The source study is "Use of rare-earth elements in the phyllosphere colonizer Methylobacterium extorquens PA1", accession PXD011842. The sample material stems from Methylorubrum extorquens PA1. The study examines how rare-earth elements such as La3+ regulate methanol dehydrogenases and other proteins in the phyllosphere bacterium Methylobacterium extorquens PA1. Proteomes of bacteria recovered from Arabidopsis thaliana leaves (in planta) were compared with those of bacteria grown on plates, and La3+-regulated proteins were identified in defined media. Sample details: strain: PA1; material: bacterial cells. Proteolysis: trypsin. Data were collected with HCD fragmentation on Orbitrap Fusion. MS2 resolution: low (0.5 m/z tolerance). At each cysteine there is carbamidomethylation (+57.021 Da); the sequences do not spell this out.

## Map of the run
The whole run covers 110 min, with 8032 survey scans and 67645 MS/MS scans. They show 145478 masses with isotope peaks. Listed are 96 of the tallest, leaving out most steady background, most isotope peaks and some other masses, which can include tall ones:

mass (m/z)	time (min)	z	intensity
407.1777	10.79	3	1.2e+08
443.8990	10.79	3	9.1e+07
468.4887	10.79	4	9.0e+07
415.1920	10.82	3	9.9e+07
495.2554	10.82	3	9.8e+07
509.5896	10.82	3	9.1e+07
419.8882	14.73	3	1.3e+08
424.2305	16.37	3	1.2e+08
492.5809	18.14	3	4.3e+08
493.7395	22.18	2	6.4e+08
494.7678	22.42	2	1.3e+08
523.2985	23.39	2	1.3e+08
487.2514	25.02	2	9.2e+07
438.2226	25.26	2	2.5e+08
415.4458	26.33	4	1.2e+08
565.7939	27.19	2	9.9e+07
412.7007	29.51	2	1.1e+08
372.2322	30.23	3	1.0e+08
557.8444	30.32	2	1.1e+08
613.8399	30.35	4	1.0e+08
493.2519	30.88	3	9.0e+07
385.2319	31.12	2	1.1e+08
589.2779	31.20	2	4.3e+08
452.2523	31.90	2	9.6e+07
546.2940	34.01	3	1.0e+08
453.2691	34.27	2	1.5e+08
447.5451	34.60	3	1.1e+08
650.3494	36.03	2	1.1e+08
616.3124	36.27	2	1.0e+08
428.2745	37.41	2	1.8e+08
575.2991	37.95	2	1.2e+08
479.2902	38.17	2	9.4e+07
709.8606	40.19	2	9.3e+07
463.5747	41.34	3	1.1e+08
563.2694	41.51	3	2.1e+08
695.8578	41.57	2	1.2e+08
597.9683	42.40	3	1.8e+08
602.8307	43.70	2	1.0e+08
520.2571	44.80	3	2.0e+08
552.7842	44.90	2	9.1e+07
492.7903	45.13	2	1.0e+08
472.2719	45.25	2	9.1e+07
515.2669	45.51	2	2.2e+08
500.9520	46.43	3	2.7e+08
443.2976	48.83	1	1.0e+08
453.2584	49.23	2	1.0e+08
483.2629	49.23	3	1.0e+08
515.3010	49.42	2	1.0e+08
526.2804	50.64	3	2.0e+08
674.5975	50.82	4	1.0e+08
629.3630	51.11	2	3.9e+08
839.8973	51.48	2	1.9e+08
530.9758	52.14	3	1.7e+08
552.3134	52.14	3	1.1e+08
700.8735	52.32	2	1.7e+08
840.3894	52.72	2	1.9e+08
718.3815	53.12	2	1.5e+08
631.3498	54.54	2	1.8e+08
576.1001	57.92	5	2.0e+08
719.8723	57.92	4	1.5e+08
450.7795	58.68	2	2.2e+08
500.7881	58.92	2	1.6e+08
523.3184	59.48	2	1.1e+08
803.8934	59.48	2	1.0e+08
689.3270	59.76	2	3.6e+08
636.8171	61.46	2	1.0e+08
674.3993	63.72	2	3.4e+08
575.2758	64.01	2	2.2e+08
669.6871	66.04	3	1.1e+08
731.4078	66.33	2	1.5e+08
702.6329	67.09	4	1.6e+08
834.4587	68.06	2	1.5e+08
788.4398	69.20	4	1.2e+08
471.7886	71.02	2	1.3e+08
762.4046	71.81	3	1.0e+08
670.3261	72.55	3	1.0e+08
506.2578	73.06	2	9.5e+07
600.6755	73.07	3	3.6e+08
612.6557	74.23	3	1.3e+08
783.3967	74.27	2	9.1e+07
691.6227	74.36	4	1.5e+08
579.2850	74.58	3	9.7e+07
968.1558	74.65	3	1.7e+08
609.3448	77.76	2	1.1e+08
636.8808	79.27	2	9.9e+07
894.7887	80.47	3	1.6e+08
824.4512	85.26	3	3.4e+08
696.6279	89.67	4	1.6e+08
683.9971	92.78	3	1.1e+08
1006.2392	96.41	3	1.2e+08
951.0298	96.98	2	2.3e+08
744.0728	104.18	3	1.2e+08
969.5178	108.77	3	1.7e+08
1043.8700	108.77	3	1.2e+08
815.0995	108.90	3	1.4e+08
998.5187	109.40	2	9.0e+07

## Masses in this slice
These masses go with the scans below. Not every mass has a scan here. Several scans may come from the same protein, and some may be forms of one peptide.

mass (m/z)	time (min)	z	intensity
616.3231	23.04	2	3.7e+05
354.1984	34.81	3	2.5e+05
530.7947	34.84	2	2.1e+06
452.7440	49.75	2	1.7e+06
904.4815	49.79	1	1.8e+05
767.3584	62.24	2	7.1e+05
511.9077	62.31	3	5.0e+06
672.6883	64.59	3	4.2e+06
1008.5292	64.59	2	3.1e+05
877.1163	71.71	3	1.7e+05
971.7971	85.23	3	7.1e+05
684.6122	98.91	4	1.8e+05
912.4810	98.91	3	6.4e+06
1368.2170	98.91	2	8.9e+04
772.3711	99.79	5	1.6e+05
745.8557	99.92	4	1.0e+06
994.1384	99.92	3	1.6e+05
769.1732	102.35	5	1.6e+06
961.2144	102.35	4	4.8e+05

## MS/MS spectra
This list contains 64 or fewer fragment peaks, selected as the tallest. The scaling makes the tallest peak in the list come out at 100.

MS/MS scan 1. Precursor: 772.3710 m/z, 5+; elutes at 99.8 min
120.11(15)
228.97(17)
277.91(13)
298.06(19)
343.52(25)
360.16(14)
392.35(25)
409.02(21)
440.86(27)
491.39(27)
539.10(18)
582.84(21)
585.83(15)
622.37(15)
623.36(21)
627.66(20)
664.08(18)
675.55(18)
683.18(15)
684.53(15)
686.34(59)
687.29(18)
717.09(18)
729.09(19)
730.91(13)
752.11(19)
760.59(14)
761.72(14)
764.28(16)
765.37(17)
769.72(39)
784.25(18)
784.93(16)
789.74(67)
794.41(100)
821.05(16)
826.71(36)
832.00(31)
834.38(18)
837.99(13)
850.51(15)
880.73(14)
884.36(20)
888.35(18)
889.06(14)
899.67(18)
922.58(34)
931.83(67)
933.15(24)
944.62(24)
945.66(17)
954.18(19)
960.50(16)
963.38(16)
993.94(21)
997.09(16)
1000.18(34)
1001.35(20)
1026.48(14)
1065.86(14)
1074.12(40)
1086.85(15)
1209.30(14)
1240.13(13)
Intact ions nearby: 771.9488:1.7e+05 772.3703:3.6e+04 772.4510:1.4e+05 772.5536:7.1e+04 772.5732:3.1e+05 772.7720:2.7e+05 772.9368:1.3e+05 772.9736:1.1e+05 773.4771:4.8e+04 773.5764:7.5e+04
Marked peaks: y12^2 684.53; y16^2 931.83; y17^2 +H 1000.18; y21^3 826.71; y24^3 +DTA 922.58; b6 686.34; b7^2 +P 392.35; b9^2 +PT 491.39; b7-H2O 765.37; b9-H2O 963.38; b8^2 or y8^2 440.86; Imm-F 120.11; b6 13C 687.29
Possible identities:
#1 VM(+15.99)RPGEPPTLDTAEAMFHSLFFDSERYDLSAVGR (strong)

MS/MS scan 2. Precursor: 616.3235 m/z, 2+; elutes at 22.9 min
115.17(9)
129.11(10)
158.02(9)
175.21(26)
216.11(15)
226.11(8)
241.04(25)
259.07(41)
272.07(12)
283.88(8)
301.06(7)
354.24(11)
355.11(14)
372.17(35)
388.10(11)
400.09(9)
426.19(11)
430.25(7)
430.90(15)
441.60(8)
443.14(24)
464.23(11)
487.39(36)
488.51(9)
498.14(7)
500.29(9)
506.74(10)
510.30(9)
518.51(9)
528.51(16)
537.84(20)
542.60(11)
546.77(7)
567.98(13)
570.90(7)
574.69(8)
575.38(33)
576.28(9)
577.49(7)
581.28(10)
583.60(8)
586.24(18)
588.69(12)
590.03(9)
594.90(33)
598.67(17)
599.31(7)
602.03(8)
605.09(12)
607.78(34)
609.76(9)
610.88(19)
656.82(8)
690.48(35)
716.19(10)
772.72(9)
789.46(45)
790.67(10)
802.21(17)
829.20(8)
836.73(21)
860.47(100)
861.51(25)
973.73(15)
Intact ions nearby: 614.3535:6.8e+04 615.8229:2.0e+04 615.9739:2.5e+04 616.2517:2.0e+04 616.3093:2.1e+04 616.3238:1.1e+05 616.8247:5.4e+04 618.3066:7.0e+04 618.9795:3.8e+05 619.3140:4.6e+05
Marked peaks: y1 +R 175.21; y5 575.38; y6 +D 690.48; y7 +V 789.46; y8 +A 860.47; y8^2 430.90; y9 +L 973.73; y9^2 487.39; y10^2 +T 537.84; b1 +(+43.01)-N 158.02; b2 +T 259.07; b3 +L 372.17; b4 +A 443.14; y4-NH3 430.25; b2-H2O 241.04; b3-H2O 354.24; b3-NH3 355.11; b4-NH3 426.19; p-H2O^2 607.78; y5 13C 576.28; y8 13C 861.51
Possible identities:
#1 (+43.01)-NTLAVDKNSAR (moderate)

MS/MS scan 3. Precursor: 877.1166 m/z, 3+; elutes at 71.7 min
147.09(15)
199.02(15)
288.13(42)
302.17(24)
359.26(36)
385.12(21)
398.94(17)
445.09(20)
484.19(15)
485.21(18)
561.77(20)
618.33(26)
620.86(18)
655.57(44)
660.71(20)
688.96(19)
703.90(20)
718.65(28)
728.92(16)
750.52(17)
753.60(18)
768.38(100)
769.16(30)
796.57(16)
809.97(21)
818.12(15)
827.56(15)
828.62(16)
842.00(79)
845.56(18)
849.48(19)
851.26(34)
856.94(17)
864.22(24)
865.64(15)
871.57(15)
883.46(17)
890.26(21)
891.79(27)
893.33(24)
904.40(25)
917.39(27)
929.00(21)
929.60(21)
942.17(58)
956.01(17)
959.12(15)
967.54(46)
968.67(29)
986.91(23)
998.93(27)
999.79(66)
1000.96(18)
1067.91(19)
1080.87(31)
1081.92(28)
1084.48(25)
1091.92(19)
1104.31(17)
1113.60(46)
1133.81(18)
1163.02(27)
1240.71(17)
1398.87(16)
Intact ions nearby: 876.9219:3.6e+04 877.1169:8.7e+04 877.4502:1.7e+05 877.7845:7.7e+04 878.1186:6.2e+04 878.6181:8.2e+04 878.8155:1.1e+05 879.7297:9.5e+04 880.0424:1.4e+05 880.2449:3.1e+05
Marked peaks: y7 655.57; y10^2 +NAK 485.21; y15^2 768.38; y16^3 +M(+15.99) 561.77; y22^2 1163.02; b8 849.48; b13^2 718.65; b3-H2O 288.13; p-H2O^3 871.57
Possible identities:
#1 MSSVDIDTVM(+15.99)PQDLINAKPAAAAVR (strong)

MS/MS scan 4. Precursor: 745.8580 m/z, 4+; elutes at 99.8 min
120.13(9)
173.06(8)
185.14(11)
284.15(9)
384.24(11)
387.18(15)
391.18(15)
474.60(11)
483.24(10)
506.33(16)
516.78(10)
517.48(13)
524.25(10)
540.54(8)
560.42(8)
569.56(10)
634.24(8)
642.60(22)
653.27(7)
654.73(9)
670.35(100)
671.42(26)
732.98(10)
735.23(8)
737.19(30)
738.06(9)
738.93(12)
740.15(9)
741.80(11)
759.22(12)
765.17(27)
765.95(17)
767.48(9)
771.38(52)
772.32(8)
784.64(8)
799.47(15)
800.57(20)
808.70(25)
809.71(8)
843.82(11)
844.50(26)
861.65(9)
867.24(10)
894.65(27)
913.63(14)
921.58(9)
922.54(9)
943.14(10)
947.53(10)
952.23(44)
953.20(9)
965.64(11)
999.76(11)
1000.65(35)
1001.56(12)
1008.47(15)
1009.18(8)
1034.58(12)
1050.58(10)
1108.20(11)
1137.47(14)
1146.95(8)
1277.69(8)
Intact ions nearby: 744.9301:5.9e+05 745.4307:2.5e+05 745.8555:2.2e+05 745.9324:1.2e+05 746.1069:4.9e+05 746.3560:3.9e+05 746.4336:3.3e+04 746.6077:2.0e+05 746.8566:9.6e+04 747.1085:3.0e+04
Marked peaks: y3 +SER 391.18; y4 +D 506.33; y6 +FF 800.57; y8 +SL 1000.65; y9 +H 1137.47; y9^2 569.56; y13^2 808.70; y14^2 +A 843.82; y15^2 +T 894.65; y16^2 +D 952.23; y17^2 +L 1008.47; y20^3 +PPT 771.38; b3 +VMR 387.18; b6 +PGE 670.35; b7 +P 767.48; b7^2 384.24; b9 +PT 965.64; b9^2 483.24; b17^2 922.54; b19^2 +HS 1034.58; y16-H2O^2 943.14; y20-H2O^2 1146.95; b5-NH3 524.25; b9-H2O 947.53; b12-NH3 1277.69; y19^3 or b14-H2O^2 738.93; y7 or b17-H2O^2 913.63; p-H2O^4 741.80; Imm-F 120.13; b6 13C 671.42; y8 13C 1001.56
Possible identities:
#1 VMRPGEPPTLDTAEAMFHSLFFDSER (very strong)

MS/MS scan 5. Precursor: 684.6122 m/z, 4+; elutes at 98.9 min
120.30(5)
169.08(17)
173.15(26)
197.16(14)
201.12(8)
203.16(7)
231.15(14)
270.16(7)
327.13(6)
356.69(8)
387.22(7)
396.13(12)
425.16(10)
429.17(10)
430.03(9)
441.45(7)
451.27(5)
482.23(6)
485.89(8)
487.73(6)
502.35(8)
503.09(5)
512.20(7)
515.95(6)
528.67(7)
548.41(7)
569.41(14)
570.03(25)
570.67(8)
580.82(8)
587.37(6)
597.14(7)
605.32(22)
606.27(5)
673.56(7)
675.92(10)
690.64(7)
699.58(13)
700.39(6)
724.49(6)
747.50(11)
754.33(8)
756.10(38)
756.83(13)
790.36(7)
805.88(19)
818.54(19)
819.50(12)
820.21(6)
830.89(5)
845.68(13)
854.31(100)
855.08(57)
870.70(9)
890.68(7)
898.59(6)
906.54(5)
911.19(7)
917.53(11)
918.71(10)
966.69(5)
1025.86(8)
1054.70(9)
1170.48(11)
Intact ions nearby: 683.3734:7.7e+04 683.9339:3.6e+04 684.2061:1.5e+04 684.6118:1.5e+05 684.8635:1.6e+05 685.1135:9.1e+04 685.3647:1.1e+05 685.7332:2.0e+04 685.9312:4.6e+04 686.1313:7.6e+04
Marked peaks: y3 +YIR 451.27; y4 +P 548.41; y5 +G 605.32; y7 +NV 818.54; y8 +V 917.53; y9 +H 1054.70; y12^2 +DID 699.58; y13^2 +L 756.10; y14^2 +V 805.88; y15^2 +P 854.31; y15^3 570.03; y18^2 +TEL 1025.86; b2 +SL 201.12; y2-H2O 270.16; b5-H2O 512.20; b6-H2O 569.41; a2 173.15; y5 13C 606.27; y7 13C 819.50
Possible identities:
#1 SLDDVGVTELPVLDIDHVNVGPYIR (very strong)

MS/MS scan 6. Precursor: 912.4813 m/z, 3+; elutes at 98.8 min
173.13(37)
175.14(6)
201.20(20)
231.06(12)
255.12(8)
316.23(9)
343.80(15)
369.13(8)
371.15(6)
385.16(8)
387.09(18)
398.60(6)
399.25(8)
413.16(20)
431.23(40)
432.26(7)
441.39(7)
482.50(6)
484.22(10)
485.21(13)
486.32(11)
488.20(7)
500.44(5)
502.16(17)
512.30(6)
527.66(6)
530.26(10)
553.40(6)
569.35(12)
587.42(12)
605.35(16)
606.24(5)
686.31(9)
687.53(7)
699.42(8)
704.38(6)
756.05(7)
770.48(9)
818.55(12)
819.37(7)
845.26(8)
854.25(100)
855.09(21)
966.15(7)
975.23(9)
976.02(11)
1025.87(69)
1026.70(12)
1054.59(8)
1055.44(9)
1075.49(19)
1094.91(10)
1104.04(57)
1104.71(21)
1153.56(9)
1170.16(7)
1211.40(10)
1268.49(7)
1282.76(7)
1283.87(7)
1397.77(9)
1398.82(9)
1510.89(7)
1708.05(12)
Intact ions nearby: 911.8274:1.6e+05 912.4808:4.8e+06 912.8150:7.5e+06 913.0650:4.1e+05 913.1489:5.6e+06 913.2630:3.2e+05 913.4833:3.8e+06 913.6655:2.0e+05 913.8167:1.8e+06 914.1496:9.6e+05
The same neutral mass as scan 5, in a different charge state and at about the same time. The peaks in common include scan 5's b2, y5, y7, y9, y12^2, y13^2, y15^2 and y18^2.
Marked peaks: y1 +R 175.14; y5 605.35; y6 +V 704.38; y7 +N 818.55; y9 +HV 1054.59; y11 +ID 1282.76; y12 +D 1397.77; y12^2 699.42; y13 +L 1510.89; y13^2 756.05; y15^2 +PV 854.25; y17^2 +EL 975.23; y18^2 +T 1025.87; y19^2 +V 1075.49; y20^2 +G 1104.04; y21^2 +V 1153.56; y23^2 +DD 1268.49; b2 +SL 201.20; b3 +D 316.23; b4 +D 431.23; b5 +V 530.26; b7 +GV 686.31; y15-H2O^2 845.26; y17-H2O^2 966.15; b4-H2O 413.16; b5-H2O 512.30; b6-H2O 569.35; a2 173.13; b7^2 or y6-H2O^2 343.80; b6 or y5-H2O 587.42; b21^2 or y20-H2O^2 1094.91; b4 13C 432.26; y5 13C 606.24; y7 13C 819.37; y12 13C 1398.82
Possible identities:
#1 SLDDVGVTELPVLDIDHVNVGPYIR (very strong)

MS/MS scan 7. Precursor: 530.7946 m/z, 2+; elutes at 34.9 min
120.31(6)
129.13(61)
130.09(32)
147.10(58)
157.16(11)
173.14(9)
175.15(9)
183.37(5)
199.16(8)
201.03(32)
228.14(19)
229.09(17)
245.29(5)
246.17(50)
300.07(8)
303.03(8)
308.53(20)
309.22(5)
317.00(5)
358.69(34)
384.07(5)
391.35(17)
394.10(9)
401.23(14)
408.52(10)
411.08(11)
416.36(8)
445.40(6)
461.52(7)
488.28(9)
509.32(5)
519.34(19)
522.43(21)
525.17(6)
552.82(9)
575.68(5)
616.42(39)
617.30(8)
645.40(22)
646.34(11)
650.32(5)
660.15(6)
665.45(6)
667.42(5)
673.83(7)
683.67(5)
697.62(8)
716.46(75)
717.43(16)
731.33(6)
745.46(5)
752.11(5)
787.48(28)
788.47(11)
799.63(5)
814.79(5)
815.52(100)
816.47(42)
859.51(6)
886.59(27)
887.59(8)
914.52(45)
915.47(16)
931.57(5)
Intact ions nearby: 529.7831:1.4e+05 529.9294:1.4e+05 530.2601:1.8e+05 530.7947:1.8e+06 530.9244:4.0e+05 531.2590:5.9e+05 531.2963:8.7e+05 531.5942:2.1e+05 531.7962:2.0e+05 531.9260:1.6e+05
Marked peaks: y1 +K 147.10; y2 +V 246.17; y4 +AV 416.36; b3 +RED 401.23; b5 +ML 645.40; b6 +A 716.46; b6^2 358.69; b7 +V 815.52; b7^2 408.52; b8 +V 914.52; y2-H2O 228.14; b3-NH3 384.07; a1 129.13; a7 787.48; y8-H2O or a8 886.59; b5 13C 646.34; b6 13C 717.43; b7 13C 816.47; b8 13C 915.47
Possible identities:
#1 REDMLAVVK (very strong)

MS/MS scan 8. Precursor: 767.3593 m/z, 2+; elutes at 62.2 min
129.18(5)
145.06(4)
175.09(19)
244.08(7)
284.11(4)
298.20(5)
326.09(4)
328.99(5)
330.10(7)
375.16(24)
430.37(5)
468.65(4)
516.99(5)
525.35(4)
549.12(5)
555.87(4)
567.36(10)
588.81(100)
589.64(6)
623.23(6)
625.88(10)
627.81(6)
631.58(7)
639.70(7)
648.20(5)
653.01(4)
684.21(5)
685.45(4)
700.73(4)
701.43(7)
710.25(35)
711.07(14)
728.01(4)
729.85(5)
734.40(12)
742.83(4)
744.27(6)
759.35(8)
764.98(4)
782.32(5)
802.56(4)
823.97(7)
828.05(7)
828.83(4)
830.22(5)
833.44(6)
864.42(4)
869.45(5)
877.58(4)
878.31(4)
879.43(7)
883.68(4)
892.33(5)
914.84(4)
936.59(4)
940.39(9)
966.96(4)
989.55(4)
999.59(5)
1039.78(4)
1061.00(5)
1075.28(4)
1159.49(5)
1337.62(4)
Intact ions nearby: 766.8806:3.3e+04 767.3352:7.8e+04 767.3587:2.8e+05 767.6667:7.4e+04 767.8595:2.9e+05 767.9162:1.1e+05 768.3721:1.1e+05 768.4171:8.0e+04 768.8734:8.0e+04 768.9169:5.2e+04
Marked peaks: y1 +R 175.09; y3 +AE 375.16; y6 +PFD 734.40; y7 +V 833.44; y8 +R 989.55; y12^2 710.25; b3 +DGA 244.08; b10 1159.49; b6-NH3 684.21; b7-H2O 782.32; b8-H2O 879.43; a2 145.06; a8 869.45
Possible identities:
#1 DGADWRVPFDAER (very strong)

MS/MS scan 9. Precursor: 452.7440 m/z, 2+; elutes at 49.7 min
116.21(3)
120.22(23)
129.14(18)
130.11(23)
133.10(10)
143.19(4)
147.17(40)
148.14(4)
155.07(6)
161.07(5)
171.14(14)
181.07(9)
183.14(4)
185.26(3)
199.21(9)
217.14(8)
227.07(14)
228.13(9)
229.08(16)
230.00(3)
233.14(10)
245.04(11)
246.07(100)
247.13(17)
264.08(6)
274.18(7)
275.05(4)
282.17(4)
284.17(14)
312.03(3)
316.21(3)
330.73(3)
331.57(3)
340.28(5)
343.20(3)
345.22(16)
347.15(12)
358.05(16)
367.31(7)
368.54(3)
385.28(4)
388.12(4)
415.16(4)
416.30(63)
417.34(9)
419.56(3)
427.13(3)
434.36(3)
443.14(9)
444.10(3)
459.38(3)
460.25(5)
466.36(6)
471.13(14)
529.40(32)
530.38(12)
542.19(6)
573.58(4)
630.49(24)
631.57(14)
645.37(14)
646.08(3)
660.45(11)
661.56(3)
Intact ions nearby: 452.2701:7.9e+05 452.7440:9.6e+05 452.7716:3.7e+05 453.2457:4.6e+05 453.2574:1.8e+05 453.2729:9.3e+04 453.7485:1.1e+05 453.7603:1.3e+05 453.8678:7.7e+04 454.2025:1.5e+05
Compared with scan 7, the neutral mass is about 156.10 Da lighter. The peaks in common include that scan's y1, y2 and y4. Moved by the same mass: scan 7's b3 to 245.04 (b2 here).
Marked peaks: y1 +K 147.17; y2 +V 246.07; y3 +V 345.22; y4 +A 416.30; y5 +L 529.40; y6 +M 660.45; b2 +ED 245.04; y1-H2O 129.14; y1-NH3 130.11; b2-H2O 227.07; b3-H2O 358.05; b4-H2O 471.13; b5-H2O 542.19; a2 217.14; y4 13C 417.34; y5 13C 530.38; y6 13C 661.56
Possible identities:
#1 EDMLAVVK (very strong)

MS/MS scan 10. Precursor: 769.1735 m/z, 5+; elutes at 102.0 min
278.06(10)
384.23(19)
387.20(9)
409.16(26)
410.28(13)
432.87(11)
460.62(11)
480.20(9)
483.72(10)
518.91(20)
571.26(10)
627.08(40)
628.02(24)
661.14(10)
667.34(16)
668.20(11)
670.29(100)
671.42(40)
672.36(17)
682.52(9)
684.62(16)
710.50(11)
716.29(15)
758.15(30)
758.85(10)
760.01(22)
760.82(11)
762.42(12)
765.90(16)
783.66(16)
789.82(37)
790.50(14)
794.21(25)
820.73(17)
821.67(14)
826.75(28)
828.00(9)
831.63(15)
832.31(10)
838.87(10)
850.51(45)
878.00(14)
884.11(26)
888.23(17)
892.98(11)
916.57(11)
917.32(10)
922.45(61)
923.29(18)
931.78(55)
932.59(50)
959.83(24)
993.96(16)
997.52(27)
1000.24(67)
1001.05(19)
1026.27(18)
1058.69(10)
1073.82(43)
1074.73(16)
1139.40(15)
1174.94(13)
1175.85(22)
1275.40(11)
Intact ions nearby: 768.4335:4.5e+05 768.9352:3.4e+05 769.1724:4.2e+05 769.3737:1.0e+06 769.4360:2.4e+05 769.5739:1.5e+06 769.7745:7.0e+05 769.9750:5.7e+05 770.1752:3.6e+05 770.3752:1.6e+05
Relative to scan 1, this peptide measures about 15.99 Da lighter. Shared peaks include that scan's y16^2 and y17^2. Shifted by that mass: that scan's b6 to 670.29.
Marked peaks: y9^2 518.91; y11^2 +SE 627.08; y13^2 +FD 758.15; y14^2 +F 831.63; y15^2 +L 888.23; y16^2 +S 931.78; y17^2 +H 1000.24; y17^3 667.34; y18^2 +F 1073.82; y18^3 716.29; y19^2 +M 1139.40; y19^3 760.01; y20^2 +A 1174.94; y22^3 +AE 850.51; b3 +VMR 387.20; b6 +PGE 670.29; b8^2 +PP 432.87; b7^2 or y4-H2O 384.23; b15^2 or y20^3 783.66; b17^2 or y24^3 922.45; p-H2O^5 765.90; b6 13C 671.42
Possible identities:
#1 VMRPGEPPTLDTAEAMFHSLFFDSERYDLSAVGR (very strong)

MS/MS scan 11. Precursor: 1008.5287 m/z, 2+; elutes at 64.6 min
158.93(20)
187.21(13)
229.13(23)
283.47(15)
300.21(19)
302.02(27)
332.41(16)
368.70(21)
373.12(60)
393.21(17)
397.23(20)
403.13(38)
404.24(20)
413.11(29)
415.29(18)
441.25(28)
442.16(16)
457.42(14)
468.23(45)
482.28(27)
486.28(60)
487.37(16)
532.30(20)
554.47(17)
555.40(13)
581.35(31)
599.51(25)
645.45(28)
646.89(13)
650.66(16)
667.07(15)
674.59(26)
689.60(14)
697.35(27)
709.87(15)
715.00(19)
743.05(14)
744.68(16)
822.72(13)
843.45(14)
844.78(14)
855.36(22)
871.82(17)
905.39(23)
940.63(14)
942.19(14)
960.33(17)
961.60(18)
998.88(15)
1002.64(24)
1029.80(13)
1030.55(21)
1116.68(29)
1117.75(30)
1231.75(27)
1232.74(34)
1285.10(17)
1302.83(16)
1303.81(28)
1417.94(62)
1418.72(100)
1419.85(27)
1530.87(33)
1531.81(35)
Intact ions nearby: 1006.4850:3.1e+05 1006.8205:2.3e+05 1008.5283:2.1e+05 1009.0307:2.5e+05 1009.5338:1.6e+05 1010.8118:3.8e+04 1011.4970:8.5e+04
Marked peaks: y3 +GKK 332.41; y4 +A 403.13; y5 +E 532.30; y6 +L 645.45; y8 +VV 843.45; y11 +SGE 1116.68; y12 +D 1231.75; y13 +A 1302.83; y14 +D 1417.94; y15 +I 1530.87; y16^2 +L 822.72; b4 373.12; b5 +L 486.28; b6 +I 599.51; b5-H2O 468.23; b6-H2O 581.35; b5 13C 487.37; y15 13C 1531.81
Possible identities:
#1 ASVDLIDADSGEVVLEAGKK (very strong)

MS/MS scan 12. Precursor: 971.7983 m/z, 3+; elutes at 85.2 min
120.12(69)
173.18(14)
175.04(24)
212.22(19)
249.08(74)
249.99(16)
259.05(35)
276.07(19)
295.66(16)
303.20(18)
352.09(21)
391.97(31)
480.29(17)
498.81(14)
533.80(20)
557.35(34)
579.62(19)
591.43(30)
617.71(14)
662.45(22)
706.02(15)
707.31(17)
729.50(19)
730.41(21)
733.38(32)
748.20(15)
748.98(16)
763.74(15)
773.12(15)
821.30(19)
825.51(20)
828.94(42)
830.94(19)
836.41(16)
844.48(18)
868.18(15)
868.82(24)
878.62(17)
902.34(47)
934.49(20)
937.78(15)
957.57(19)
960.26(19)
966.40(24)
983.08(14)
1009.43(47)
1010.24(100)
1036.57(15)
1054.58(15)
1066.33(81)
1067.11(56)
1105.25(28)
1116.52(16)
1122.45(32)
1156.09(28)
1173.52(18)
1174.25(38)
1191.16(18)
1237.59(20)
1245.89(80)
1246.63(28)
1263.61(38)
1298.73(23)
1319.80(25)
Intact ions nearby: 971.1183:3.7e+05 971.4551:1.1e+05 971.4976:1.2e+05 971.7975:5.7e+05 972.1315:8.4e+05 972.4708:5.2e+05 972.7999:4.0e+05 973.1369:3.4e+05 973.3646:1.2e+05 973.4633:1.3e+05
Marked peaks: y1 +R 175.04; y2 +K 303.20; y9^2 533.80; y15^2 902.34; y17^2 +SQ 1009.43; y18^2 +L 1066.33; y20^2 +SQ 1173.52; y22^2 +GS 1245.89; y22^3 830.94; b22^2 1237.59; b2-H2O 259.05; a2 249.08; Imm-F 120.12
Possible identities:
#1 EFFGSSQLSQFMDQTNPLSEVTHKR (strong)

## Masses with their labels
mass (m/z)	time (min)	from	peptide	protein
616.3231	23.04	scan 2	(+43.01)-NTLAVDKNSAR (uncertain)	rpoB, if the peptide is right
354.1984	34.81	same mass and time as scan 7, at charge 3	REDMLAVVK	rpoB
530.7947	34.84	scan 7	REDMLAVVK	rpoB
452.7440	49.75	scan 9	EDMLAVVK	rpoB
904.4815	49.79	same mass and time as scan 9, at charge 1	EDMLAVVK	rpoB
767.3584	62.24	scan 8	DGADWRVPFDAER	rpoB
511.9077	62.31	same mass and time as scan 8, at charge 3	DGADWRVPFDAER	rpoB
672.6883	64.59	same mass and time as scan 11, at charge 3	ASVDLIDADSGEVVLEAGKK	rpoB
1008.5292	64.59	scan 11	ASVDLIDADSGEVVLEAGKK	rpoB
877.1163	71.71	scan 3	MSSVDIDTVM(+15.99)PQDLINAKPAAAAVR	rpoB
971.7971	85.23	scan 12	EFFGSSQLSQFMDQTNPLSEVTHKR	rpoB
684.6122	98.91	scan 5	SLDDVGVTELPVLDIDHVNVGPYIR	rpoB
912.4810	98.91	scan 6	SLDDVGVTELPVLDIDHVNVGPYIR	rpoB
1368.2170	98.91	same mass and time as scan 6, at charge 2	SLDDVGVTELPVLDIDHVNVGPYIR	rpoB
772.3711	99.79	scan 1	VM(+15.99)RPGEPPTLDTAEAMFHSLFFDSERYDLSAVGR	rpoB
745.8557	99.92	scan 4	VMRPGEPPTLDTAEAMFHSLFFDSER	rpoB
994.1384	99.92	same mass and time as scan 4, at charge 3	VMRPGEPPTLDTAEAMFHSLFFDSER	rpoB
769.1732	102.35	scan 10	VMRPGEPPTLDTAEAMFHSLFFDSERYDLSAVGR	rpoB
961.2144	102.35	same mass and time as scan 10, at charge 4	VMRPGEPPTLDTAEAMFHSLFFDSERYDLSAVGR	rpoB

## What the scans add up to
- Scans 1, 3, 4, 5, 6, 7, 8, 9, 10, 11 and 12: 9 peptides of DNA-directed RNA polymerase subunit beta (rpoB, A9W8N8, Methylorubrum extorquens). These scans cover residues 239-251, 257-276, 332-356, 377-410, 430-438 and 487-536 of its 1376 residues. Scan 2 may belong here too.